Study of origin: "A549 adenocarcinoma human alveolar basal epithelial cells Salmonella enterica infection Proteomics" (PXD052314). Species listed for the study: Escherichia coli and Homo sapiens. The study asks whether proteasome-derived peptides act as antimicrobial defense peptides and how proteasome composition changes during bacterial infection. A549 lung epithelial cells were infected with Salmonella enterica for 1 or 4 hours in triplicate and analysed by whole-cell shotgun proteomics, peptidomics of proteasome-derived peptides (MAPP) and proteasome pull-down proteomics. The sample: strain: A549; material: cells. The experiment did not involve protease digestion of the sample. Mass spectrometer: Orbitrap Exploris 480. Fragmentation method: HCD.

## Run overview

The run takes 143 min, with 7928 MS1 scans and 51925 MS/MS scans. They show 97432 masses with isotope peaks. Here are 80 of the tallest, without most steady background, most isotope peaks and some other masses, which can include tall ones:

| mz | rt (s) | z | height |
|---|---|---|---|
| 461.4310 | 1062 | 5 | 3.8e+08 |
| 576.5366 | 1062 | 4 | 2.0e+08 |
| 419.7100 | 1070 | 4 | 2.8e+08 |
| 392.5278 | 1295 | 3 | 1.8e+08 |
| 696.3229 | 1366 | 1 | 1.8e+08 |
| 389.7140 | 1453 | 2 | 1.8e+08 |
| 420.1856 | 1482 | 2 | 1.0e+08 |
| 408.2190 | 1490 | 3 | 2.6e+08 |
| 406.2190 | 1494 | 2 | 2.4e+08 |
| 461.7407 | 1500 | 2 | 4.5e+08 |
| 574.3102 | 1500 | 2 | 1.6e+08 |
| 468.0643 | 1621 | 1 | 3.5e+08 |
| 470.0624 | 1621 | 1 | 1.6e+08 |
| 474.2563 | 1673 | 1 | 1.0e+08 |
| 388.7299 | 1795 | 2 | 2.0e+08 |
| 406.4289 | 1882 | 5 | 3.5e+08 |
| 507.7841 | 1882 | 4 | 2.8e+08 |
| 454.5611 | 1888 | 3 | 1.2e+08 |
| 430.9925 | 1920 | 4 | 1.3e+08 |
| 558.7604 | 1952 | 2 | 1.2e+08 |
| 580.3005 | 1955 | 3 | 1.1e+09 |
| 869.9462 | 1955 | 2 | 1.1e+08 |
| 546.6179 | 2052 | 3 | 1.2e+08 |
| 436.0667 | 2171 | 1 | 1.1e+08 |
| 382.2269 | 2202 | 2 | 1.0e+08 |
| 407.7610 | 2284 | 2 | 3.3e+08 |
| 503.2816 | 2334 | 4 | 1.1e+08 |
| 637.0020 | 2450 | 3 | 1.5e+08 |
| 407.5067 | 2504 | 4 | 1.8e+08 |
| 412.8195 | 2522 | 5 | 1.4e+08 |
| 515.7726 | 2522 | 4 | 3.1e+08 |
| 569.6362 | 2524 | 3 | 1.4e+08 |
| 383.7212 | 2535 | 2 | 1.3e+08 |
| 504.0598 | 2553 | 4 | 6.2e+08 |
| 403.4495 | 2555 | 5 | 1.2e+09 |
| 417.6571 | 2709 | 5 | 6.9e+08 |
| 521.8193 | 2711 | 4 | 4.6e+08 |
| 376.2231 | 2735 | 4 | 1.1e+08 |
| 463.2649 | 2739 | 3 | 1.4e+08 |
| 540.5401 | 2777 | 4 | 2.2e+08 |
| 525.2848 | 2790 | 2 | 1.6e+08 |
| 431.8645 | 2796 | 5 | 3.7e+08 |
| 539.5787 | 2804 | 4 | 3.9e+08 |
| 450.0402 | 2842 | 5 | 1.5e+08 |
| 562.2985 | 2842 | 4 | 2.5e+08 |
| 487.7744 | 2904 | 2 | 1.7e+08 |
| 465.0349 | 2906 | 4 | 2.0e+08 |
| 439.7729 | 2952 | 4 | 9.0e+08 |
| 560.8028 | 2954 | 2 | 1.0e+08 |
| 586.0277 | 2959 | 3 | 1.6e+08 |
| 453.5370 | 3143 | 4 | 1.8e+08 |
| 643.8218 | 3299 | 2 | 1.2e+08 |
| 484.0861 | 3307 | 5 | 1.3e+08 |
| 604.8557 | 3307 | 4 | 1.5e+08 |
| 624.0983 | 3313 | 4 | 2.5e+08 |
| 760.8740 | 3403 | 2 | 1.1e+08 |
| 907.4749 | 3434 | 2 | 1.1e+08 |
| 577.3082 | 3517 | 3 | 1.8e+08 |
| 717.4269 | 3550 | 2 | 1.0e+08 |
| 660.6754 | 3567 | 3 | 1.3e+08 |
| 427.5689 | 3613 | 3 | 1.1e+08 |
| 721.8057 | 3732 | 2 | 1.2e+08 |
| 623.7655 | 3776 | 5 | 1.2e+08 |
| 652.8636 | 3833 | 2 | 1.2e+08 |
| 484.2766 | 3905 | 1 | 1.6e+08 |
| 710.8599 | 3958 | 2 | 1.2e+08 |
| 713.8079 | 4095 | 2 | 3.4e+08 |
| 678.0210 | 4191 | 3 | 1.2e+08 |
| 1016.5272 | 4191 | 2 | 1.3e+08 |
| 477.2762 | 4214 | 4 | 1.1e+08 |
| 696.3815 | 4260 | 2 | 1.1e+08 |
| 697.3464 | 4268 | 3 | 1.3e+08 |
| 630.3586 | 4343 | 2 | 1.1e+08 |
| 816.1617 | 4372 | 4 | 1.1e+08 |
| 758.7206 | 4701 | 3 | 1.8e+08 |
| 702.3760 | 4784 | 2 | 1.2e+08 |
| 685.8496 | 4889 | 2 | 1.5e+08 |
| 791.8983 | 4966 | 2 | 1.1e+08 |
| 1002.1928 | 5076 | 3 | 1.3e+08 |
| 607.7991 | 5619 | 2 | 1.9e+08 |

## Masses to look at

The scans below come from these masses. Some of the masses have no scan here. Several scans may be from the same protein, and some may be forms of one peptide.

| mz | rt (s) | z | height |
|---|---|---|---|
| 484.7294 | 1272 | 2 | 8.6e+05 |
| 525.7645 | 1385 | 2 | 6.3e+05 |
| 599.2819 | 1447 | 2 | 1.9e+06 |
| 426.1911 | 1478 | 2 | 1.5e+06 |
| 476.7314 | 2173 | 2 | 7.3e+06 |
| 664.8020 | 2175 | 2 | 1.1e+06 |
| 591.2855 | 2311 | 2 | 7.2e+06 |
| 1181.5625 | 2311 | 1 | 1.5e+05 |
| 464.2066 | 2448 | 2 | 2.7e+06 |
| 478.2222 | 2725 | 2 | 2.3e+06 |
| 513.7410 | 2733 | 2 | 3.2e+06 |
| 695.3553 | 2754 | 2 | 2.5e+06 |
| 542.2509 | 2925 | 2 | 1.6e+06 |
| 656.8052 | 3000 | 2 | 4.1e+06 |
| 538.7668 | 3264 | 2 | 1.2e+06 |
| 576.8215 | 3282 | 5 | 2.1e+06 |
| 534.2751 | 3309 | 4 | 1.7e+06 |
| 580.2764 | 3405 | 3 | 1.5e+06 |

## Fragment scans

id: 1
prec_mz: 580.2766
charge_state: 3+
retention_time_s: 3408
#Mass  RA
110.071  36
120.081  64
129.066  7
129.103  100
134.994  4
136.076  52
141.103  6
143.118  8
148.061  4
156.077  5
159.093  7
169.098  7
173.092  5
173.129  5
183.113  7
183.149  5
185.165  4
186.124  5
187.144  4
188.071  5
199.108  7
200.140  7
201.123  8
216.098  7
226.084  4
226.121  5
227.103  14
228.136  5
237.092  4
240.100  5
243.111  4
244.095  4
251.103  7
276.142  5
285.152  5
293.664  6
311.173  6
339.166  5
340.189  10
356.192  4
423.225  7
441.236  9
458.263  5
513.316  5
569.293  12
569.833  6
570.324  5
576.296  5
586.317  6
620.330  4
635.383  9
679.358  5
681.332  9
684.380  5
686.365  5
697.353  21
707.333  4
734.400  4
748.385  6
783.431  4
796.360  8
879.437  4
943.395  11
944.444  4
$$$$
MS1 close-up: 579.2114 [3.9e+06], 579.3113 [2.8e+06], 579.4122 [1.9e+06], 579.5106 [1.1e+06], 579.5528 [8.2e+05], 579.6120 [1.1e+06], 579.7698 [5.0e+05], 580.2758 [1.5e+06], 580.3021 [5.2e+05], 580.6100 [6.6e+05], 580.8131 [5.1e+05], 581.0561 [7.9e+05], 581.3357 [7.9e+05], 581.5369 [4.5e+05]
Match: PELTQQVFDAKNMM[+15.9949]A [0.80]; PELTQQVFDAKNM[+15.9949]MA [0.15]
Too few site-determining ions to place the modification firmly.
From: Tubulin beta chain (TUBB, P07437)
Identified fragments under the best match:
ion	m/z
imm(F)	120.081
y2-64	173.092
a2	199.108
b2	227.103
y2	237.092
b3	340.189
internal QQV	356.192
b4-18	423.225
b4	441.236
b5	569.293
b11-18(2+)	620.330
b6	697.353
y8	943.395

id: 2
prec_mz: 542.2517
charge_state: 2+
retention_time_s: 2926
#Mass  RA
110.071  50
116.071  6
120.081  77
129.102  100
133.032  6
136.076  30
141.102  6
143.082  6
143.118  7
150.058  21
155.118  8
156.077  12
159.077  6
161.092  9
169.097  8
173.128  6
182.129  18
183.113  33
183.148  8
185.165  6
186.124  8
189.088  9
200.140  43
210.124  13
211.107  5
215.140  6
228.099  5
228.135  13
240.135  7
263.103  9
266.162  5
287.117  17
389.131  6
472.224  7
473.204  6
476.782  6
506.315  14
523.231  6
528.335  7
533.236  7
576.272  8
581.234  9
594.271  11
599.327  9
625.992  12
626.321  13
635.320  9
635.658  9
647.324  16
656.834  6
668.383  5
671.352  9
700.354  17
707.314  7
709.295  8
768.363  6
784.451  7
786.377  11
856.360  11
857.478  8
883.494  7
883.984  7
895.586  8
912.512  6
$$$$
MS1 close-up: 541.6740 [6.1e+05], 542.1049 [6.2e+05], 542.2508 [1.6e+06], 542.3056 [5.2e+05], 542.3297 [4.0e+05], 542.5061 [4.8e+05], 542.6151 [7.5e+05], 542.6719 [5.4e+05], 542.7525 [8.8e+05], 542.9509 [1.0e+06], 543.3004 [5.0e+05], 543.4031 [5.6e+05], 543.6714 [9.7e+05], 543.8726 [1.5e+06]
Match: QVFDAKNMM [0.99]
From: Tubulin beta chain (TUBB, P07437)
Identified fragments:
ion	m/z
imm(F)	120.081
y1	150.058
a2	200.140
b2-18	210.124
b2-17	211.107
b2	228.135
b4-18	472.224
b4-17	473.204
y4	523.231
precursor-18(2+)	533.236
y5	594.271
b6-18	671.352
y6	709.295
b7-17	786.377
y7	856.360

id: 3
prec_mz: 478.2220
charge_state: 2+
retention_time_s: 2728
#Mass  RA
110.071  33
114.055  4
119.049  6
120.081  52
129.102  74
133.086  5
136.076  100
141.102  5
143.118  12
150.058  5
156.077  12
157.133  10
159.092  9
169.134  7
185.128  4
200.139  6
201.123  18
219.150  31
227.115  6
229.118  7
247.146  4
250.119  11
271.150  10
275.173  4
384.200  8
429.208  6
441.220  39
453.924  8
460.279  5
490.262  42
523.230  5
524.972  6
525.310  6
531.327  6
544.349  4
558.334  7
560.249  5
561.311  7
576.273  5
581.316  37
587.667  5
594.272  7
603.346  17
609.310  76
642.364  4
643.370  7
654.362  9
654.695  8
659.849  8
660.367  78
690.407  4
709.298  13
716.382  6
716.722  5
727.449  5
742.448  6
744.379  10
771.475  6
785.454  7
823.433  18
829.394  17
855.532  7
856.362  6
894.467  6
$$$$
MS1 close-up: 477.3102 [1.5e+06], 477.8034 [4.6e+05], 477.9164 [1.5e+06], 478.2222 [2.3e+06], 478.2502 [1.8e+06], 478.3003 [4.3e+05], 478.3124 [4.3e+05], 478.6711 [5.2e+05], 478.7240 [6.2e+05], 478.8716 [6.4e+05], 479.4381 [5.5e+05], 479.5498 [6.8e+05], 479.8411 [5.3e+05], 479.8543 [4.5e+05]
Compared with scan 2, this peptide measures about 128.06 Da lighter. Recurring here: that scan's y1, y4, y5, y6 and y7.
Match: VFDAKNMM [0.90]
From: Tubulin beta chain (TUBB, P07437)
Identified fragments:
ion	m/z
imm(F)	120.081
y1	150.058
a2	219.150
b2	247.146
y4	523.230
b5	561.311
y5	594.272
y6	709.298
y7	856.362

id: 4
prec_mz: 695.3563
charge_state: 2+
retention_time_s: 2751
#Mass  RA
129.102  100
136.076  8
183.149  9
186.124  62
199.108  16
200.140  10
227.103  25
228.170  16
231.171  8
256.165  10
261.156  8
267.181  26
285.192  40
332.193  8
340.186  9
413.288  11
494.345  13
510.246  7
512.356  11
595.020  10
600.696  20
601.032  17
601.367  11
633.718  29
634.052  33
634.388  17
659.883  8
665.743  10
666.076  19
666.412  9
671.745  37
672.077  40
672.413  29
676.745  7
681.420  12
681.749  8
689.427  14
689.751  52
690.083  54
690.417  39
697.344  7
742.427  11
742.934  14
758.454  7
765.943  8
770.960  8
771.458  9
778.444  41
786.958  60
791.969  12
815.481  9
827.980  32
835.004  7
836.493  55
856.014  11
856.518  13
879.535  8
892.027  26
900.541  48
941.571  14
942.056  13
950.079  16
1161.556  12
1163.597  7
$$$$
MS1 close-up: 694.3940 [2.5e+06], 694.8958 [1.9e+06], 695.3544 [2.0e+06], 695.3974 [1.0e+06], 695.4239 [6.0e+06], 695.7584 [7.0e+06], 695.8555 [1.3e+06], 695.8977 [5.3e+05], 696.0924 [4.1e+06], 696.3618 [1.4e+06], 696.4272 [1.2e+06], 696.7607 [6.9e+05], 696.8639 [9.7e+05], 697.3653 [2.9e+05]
Match: PELTQQVFDAKN [0.90]
From: Tubulin beta chain (TUBB, P07437)
Identified fragments:
ion	m/z
a2	199.108
b2	227.103
y2	261.156
y3	332.193
b3	340.186
b6	697.344
y10	1163.597

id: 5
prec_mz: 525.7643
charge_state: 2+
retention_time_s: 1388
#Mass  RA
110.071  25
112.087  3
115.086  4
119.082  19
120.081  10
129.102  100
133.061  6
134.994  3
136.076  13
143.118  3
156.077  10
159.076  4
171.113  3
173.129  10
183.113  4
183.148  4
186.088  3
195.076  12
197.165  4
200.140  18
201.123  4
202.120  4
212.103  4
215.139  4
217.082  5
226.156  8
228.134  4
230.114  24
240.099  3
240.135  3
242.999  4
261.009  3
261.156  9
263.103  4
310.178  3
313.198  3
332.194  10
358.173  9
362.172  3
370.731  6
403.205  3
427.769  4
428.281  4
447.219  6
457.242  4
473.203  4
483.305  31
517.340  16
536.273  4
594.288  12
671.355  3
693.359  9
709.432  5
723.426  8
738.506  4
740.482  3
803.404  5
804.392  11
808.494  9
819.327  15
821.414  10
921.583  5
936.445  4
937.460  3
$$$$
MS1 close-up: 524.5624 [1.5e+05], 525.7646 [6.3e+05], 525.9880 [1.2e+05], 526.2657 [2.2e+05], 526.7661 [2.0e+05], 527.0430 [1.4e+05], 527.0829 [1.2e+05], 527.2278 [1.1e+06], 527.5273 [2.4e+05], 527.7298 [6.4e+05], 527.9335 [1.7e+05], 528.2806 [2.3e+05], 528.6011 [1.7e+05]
Match: TQQVFDAKN [0.99]
From: Tubulin beta chain (TUBB, P07437)
Identified fragments:
ion	m/z
imm(F)	120.081
y1	133.061
a2	202.120
b2-18	212.103
b2	230.114
y2	261.156
y3	332.194
b3	358.173
internal VFD	362.172
y4	447.219
b4	457.242
y5	594.288
y6	693.359
y7-18	803.404
y7-17	804.392
y7	821.414

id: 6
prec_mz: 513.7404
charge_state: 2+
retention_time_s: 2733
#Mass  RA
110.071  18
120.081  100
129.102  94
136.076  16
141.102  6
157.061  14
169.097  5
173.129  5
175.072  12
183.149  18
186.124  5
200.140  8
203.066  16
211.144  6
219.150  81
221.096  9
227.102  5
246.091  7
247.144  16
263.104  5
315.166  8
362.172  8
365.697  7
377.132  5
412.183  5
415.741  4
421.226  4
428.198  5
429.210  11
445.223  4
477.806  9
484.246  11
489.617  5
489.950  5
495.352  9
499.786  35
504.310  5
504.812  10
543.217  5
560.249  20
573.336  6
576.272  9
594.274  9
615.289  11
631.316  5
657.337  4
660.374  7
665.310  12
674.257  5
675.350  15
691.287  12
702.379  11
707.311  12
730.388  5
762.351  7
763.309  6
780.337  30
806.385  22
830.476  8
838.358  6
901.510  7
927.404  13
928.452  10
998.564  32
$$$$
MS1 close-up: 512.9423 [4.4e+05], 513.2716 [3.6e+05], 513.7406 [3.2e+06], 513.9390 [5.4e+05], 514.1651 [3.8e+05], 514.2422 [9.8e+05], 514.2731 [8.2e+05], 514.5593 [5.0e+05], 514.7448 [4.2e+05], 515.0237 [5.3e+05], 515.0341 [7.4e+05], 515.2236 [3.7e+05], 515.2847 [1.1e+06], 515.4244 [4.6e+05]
Relative to scan 3, this peptide measures about 71.04 Da heavier. Recurring here: scan 3's b2. Moved by the same mass: that scan's y1 to 221.096 (y2 here), y4 to 594.274 (y5 here), y5 to 665.310 (y6 here), y6 to 780.337 (y7 here), y7 to 927.404 (y8 here).
Match: VFDAKNMMA [0.99]
From: Tubulin beta chain (TUBB, P07437)
Identified fragments:
ion	m/z
imm(F)	120.081
a2	219.150
y2	221.096
b2	247.144
internal DAK	315.166
b3	362.172
internal NMM	377.132
internal DAKN	429.210
internal AKNM	445.223
y5	594.274
b6-18	657.337
y6	665.310
b6	675.350
y7-17	763.309
y7	780.337
b7	806.385
y8	927.404

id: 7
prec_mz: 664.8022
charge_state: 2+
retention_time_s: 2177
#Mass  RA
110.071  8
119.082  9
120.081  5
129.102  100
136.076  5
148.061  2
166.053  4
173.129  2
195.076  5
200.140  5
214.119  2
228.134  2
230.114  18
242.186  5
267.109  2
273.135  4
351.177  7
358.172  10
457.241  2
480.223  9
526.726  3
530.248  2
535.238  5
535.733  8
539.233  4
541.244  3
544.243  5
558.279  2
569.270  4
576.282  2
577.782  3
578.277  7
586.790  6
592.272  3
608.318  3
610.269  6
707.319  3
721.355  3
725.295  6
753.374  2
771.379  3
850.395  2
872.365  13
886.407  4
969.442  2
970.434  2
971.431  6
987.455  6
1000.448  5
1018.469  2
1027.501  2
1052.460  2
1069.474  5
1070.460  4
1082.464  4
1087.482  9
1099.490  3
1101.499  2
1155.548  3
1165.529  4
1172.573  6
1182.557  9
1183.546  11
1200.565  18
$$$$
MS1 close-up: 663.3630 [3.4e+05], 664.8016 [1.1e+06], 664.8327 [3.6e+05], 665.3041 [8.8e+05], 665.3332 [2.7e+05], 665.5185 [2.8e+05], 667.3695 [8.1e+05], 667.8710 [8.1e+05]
Against scan 5, this peptide measures about 278.08 Da heavier. The peaks in common include that scan's b2, b3 and b4. Shifted by that mass: that scan's y2 to 539.233 (y4 here), y3 to 610.269 (y5 here), y4 to 725.295 (y6 here), y5 to 872.365 (y7 here), y6 to 971.431 (y8 here).
Match: TQQVFDAKNM[+15.9949]M [0.60]; TQQVFDAKNMM[+15.9949] [0.40]
Too few site-determining ions to place the modification firmly.
From: Tubulin beta chain (TUBB, P07437)
Identified fragments under the best match:
ion	m/z
imm(F)	120.081
b2	230.114
b3	358.172
b4	457.241
y4	539.233
y9-18(2+)	541.244
y5	610.269
y6	725.295
y7	872.365
y8	971.431
y9-17	1082.464
y9	1099.490

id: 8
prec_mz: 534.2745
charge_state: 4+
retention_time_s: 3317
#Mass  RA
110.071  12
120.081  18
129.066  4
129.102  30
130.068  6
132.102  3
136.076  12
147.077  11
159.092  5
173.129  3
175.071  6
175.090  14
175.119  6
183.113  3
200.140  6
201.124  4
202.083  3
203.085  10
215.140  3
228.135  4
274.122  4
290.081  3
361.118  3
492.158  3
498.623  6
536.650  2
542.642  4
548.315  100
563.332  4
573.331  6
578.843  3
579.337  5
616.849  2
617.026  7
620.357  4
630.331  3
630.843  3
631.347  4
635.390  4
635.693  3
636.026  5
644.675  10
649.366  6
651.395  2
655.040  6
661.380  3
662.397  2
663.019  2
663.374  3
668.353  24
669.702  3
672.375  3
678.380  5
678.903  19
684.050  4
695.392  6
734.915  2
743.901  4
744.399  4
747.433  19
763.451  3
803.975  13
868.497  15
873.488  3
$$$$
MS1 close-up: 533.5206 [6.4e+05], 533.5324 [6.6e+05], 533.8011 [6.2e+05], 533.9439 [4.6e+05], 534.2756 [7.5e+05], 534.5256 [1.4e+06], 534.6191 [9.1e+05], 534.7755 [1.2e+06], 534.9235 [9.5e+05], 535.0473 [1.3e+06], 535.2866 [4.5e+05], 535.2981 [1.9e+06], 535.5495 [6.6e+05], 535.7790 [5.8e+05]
Match: MAACDPRHGRYLTVAAVFR [0.95]
From: Tubulin beta chain (TUBB, P07437) (or a close relative)
Identified fragments:
ion	m/z
imm(H)	110.071
imm(F)	120.081
imm(Y)	136.076
internal TV-28	173.129
a2	175.090
y1	175.119
internal TV-18	183.113
internal TV	201.124
b2	203.085
internal LT	215.140
b3	274.122
internal ACD	290.081
internal AACD	361.118
b5	492.158
y14(3+)	548.315
y5	563.332
y17(3+)	644.675
y6	662.397
y18(3+)	668.353
y12(2+)	695.392
y7	763.451

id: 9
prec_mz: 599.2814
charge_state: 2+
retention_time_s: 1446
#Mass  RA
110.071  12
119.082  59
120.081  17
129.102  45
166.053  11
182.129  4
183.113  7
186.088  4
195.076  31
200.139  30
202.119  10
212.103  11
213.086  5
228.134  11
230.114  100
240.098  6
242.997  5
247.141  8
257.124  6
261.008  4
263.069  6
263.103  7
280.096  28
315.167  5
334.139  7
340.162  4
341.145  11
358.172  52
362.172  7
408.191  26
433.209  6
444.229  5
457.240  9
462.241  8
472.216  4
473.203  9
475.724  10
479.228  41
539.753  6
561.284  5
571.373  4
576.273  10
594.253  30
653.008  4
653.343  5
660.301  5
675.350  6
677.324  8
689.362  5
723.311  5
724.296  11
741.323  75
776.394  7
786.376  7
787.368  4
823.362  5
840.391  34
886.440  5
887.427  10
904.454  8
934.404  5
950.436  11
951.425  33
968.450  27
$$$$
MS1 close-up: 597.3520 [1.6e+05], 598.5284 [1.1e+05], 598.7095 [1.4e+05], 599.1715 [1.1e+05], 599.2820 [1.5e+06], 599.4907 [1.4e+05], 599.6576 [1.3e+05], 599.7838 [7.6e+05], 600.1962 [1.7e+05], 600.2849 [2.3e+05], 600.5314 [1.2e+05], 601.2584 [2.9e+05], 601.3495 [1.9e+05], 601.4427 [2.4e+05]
Relative to scan 5, the neutral mass is about 147.03 Da heavier. Shared peaks include scan 5's b2, b3 and b4. Moved by the same mass: that scan's y1 to 280.096 (y2 here), y2 to 408.191 (y3 here), y3 to 479.228 (y4 here), y4 to 594.253 (y5 here), y5 to 741.323 (y6 here).
Match: TQQVFDAKNM[+15.9949] [0.99]
From: Tubulin beta chain (TUBB, P07437)
Identified fragments:
ion	m/z
imm(F)	120.081
y1	166.053
internal AK	200.139
a2	202.119
b2-18	212.103
b2-17	213.086
internal QV	228.134
b2	230.114
internal QQ	257.124
y2-17	263.069
internal FD	263.103
y2	280.096
internal DAK	315.167
internal FDA	334.139
b3-18	340.162
b3-17	341.145
b3	358.172
internal VFD	362.172
y3	408.191
internal VFDA	433.209
b4	457.240
y8-18(2+)	475.724
y4	479.228
y9-18(2+)	539.753
y5	594.253
y6-64	677.324
y6-18	723.311
y6-17	724.296
y6	741.323
y7-64	776.394
y7-17	823.362
y7	840.391
y8-64	904.454
y8-18	950.436
y8-17	951.425
y8	968.450

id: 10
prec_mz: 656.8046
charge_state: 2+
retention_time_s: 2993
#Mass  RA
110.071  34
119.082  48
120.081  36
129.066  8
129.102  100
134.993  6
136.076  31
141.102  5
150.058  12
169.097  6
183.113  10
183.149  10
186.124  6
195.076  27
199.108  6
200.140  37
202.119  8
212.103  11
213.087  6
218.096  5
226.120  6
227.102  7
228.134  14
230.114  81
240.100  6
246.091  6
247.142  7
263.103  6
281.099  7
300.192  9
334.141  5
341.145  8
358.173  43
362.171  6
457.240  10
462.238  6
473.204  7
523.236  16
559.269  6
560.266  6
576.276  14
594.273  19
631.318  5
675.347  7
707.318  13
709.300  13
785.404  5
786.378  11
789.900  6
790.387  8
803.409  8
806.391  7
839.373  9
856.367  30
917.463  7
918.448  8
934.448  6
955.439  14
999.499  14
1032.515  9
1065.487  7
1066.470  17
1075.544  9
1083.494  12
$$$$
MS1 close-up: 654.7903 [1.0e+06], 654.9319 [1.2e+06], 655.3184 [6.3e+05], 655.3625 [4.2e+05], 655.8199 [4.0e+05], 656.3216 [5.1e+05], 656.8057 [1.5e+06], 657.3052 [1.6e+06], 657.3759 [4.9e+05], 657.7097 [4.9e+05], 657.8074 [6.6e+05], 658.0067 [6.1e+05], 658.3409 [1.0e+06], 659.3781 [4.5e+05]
Against scan 2, the neutral mass is about 229.11 Da heavier. The peaks in common include that scan's y1, y4, y5, y6 and y7. Moved by the same mass: scan 2's b2 to 457.240 (b4 here).
Match: TQQVFDAKNMM [0.99]
From: Tubulin beta chain (TUBB, P07437)
Identified fragments:
ion	m/z
imm(F)	120.081
y1	150.058
a2	202.119
b2-18	212.103
b2-17	213.087
b2	230.114
y2	281.099
internal FDA	334.141
b3-17	341.145
b3	358.173
internal VFD	362.171
b4	457.240
internal FDAK	462.238
y4	523.236
y5	594.273
y6	709.300
y7	856.367
y8	955.439
b9	1032.515
y9-18	1065.487
y9-17	1066.470
y9	1083.494

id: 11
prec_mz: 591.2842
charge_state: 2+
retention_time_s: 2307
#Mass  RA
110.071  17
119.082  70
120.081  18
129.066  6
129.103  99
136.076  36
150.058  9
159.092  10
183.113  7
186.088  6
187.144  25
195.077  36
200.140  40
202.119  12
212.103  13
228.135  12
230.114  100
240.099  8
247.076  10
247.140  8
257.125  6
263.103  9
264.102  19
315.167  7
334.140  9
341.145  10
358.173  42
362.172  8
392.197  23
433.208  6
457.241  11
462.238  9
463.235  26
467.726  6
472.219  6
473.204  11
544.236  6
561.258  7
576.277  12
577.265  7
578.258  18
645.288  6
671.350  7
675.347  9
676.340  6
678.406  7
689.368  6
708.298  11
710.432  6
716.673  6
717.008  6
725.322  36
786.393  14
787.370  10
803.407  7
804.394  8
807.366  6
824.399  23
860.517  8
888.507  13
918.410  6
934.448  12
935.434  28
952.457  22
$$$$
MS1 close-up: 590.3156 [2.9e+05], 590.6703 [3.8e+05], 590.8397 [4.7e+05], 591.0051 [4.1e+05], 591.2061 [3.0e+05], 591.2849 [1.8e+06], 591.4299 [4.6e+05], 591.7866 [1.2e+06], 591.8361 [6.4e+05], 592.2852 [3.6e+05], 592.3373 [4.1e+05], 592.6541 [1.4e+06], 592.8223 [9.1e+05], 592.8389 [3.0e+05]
Relative to scan 9, the neutral mass is about 15.99 Da lighter. Shared peaks include that scan's b2, b3 and b4. Shifted by that mass: that scan's y1 to 150.058, y2 to 264.102, y3 to 392.197, y4 to 463.235, y5 to 578.258.
Match: TQQVFDAKNM [0.99]
From: Tubulin beta chain (TUBB, P07437)
Identified fragments:
ion	m/z
imm(F)	120.081
y1	150.058
internal AK	200.140
a2	202.119
b2-18	212.103
internal QV	228.135
b2	230.114
y2-17	247.076
internal QQ	257.125
internal FD	263.103
y2	264.102
internal DAK	315.167
internal FDA	334.140
b3-17	341.145
b3	358.173
internal VFD	362.172
y3	392.197
internal VFDA	433.208
b4	457.241
internal FDAK	462.238
y4	463.235
y8-18(2+)	467.726
y5	578.258
y6-17	708.298
y7-17	807.366
y7	824.399
y8-18	934.448
y8-17	935.434
y8	952.457

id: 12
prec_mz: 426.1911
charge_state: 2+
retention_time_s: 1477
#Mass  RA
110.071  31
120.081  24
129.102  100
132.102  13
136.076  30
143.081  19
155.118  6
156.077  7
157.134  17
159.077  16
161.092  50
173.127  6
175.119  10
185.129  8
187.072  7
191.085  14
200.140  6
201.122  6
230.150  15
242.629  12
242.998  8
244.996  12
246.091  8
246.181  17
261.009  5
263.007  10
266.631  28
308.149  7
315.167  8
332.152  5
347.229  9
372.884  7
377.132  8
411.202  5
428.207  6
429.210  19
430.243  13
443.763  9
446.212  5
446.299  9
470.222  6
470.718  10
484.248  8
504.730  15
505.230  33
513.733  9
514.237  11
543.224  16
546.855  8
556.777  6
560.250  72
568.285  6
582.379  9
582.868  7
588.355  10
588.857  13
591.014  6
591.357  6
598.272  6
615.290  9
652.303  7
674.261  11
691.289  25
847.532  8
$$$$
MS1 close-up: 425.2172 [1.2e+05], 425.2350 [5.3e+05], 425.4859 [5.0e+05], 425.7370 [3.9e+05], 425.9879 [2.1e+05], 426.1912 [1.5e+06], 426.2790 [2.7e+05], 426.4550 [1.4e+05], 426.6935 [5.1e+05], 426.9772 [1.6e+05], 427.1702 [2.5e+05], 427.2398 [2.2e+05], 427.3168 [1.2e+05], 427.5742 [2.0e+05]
Match: DAKNMMAA [0.99]
From: Tubulin beta chain (TUBB, P07437) (or a close relative)
Identified fragments:
ion	m/z
y2-18	143.081
a2	159.077
y2	161.092
b2	187.072
b3	315.167
internal NMM	377.132
b4-18	411.202
b4	429.210
internal KNMM	505.230
b5-17	543.224
b5	560.250
b6-17	674.261
b6	691.289

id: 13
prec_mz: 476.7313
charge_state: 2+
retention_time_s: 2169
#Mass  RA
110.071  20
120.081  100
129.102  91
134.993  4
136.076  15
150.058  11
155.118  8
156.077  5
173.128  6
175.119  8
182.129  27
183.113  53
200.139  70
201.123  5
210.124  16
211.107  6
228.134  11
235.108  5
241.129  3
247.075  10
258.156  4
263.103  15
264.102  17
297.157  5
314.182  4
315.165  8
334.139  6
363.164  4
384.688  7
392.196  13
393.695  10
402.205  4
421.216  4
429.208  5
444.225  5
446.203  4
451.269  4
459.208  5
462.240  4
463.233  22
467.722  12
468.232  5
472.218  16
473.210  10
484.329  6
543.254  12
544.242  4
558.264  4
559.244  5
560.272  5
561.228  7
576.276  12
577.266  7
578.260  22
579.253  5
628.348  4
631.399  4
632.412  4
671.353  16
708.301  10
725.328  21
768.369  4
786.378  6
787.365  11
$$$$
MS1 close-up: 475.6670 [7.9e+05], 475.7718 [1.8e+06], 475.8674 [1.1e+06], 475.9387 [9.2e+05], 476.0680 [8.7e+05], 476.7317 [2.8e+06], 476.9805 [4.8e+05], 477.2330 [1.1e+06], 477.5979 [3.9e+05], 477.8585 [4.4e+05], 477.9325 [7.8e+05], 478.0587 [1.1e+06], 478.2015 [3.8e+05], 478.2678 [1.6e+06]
Against scan 2, the neutral mass is about 131.04 Da lighter. Recurring here: scan 2's b2 and y1. Shifted by that mass: scan 2's y4 to 392.196 (y3 here), y5 to 463.233 (y4 here), y6 to 578.260 (y5 here), y7 to 725.328 (y6 here).
Match: QVFDAKNM [0.99]
From: Tubulin beta chain (TUBB, P07437)
Identified fragments:
ion	m/z
imm(F)	120.081
y1	150.058
a2	200.139
b2-18	210.124
b2-17	211.107
b2	228.134
internal FD-28	235.108
y2-17	247.075
internal FD	263.103
y2	264.102
internal AKN	314.182
internal DAK	315.165
internal FDA	334.139
y6(2+)	363.164
y3	392.196
b7-17(2+)	393.695
b7(2+)	402.205
internal DAKN	429.208
y4-17	446.203
y4	463.233
precursor-18(2+)	467.722
b4-18	472.218
b5-18	543.254
b5-17	544.242
y5	578.260
b6-18	671.353
y6-17	708.301
y6	725.328
b7-17	786.378

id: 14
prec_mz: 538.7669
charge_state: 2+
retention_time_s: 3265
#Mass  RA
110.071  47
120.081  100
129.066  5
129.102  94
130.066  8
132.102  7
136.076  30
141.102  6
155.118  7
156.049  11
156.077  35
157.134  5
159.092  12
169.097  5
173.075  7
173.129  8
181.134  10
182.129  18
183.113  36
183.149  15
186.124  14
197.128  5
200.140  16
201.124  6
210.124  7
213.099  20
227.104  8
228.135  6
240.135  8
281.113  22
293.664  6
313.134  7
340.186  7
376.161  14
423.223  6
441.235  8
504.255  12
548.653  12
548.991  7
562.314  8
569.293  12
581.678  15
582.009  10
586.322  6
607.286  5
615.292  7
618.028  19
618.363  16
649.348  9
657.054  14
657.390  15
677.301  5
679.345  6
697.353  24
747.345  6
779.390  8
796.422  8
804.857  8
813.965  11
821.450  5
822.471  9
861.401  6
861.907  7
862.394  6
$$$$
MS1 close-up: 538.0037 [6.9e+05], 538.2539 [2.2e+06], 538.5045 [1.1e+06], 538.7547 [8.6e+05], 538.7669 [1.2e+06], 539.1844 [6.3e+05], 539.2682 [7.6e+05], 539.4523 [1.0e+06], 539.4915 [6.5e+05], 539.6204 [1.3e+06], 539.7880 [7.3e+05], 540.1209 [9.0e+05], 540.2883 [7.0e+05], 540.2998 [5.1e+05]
Against scan 4, this peptide measures about 313.18 Da lighter. The peaks in common include scan 4's b2, b3 and b6.
Match: PELTQQVFD [0.99]
From: Tubulin beta chain (TUBB, P07437)
Identified fragments:
ion	m/z
imm(F)	120.081
b2	227.104
y2	281.113
b3	340.186
b4-18	423.223
b4	441.235
b5	569.293
b6-18	679.345
b6	697.353
b7-17	779.390
b7	796.422

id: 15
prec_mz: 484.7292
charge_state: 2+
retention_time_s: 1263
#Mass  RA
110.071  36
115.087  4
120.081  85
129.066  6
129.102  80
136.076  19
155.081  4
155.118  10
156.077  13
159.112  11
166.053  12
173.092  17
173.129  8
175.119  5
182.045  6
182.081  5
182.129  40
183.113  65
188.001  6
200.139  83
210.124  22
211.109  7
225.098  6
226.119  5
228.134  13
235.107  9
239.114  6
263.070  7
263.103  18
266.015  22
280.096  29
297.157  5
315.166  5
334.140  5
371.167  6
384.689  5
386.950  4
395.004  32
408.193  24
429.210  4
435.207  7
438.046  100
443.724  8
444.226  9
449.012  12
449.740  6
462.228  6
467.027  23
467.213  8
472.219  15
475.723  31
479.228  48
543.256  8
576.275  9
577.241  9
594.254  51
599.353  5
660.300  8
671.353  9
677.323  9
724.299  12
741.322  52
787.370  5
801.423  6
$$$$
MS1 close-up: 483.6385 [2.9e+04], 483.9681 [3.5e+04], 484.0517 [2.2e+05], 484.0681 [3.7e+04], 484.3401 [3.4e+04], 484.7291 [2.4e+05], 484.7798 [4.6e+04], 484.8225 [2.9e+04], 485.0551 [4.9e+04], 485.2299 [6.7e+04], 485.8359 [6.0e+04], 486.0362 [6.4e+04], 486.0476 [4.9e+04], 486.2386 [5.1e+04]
Against scan 13, this peptide measures about 16.00 Da heavier. Shared peaks include that scan's b2. Shifted by that mass: that scan's y1 to 166.053, y2 to 280.096, y3 to 408.193, y4 to 479.228, y5 to 594.254.
Match: QVFDAKNM[+15.9949] [0.99]
From: Tubulin beta chain (TUBB, P07437)
Identified fragments:
ion	m/z
imm(F)	120.081
y1	166.053
a2	200.139
b2-18	210.124
b2-17	211.109
b2	228.134
internal FD-28	235.107
y2-17	263.070
internal FD	263.103
y2	280.096
internal DAK	315.166
internal FDA	334.140
y6(2+)	371.167
y3	408.193
internal DAKN	429.210
b4-18	472.219
precursor-18(2+)	475.723
y4	479.228
b5-18	543.256
y5	594.254
b6-18	671.353
y6-64	677.323
y6-17	724.299
y6	741.322

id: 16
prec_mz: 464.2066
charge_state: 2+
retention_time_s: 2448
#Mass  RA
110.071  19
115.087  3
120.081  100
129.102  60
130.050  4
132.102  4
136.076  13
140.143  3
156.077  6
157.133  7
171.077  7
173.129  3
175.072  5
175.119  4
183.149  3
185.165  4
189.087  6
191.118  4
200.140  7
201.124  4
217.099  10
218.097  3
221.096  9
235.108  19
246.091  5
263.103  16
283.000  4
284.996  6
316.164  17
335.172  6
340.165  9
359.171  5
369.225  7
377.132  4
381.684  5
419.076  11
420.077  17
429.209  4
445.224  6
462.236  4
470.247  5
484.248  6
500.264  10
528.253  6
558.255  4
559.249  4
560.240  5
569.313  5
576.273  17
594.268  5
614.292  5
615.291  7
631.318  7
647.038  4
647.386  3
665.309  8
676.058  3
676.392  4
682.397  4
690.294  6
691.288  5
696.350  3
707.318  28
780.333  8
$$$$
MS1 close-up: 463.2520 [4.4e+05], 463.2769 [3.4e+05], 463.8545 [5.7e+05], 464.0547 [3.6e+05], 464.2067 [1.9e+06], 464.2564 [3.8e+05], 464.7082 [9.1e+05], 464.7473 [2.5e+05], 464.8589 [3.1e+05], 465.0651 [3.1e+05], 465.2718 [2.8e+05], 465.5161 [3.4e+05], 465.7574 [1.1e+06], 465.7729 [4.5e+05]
Against scan 6, this peptide measures about 99.07 Da lighter. Shared peaks include that scan's y2, y5, y6 and y7. Shifted by that mass: scan 6's b3 to 263.103 (b2 here), b6 to 576.273 (b5 here), b7 to 707.318 (b6 here).
Match: FDAKNMMA [0.99]
From: Tubulin beta chain (TUBB, P07437) (or a close relative)
Identified fragments:
ion	m/z
imm(F)	120.081
y2	221.096
a2	235.108
b2	263.103
internal NMM	377.132
internal DAKN	429.209
internal AKNM	445.224
b4	462.236
b5-17	559.249
b5	576.273
y5	594.268
y6	665.309
b6-17	690.294
b6	707.318
y7	780.333

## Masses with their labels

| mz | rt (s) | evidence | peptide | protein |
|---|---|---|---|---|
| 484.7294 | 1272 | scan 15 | QVFDAKNM[+15.9949] | TUBB |
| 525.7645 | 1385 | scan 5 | TQQVFDAKN | TUBB |
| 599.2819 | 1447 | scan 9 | TQQVFDAKNM[+15.9949] | TUBB |
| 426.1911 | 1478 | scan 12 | DAKNMMAA | TUBB (or a close relative) |
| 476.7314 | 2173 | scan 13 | QVFDAKNM | TUBB |
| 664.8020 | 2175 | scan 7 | TQQVFDAKNM[+15.9949]M (site uncertain) | TUBB |
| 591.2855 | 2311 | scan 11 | TQQVFDAKNM | TUBB |
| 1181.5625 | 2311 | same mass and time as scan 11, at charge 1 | TQQVFDAKNM | TUBB |
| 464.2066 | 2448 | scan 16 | FDAKNMMA | TUBB (or a close relative) |
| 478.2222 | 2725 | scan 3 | VFDAKNMM | TUBB |
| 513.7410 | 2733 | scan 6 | VFDAKNMMA | TUBB |
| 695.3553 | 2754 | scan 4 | PELTQQVFDAKN | TUBB |
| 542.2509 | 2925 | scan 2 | QVFDAKNMM | TUBB |
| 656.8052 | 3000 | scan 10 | TQQVFDAKNMM | TUBB |
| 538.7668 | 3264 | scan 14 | PELTQQVFD | TUBB |
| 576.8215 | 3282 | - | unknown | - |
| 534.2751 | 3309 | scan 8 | MAACDPRHGRYLTVAAVFR | TUBB (or a close relative) |
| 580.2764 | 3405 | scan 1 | PELTQQVFDAKNMM[+15.9949]A (site uncertain) | TUBB |

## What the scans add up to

- Scans 1, 2, 3, 4, 5, 6, 7, 8, 9, 10, 11, 12, 13, 14, 15 and 16: 13 peptides of Tubulin beta chain (TUBB, P07437). These scans cover residues 287-318 of its 444 residues. 3 of the peptides could also come from a close relative.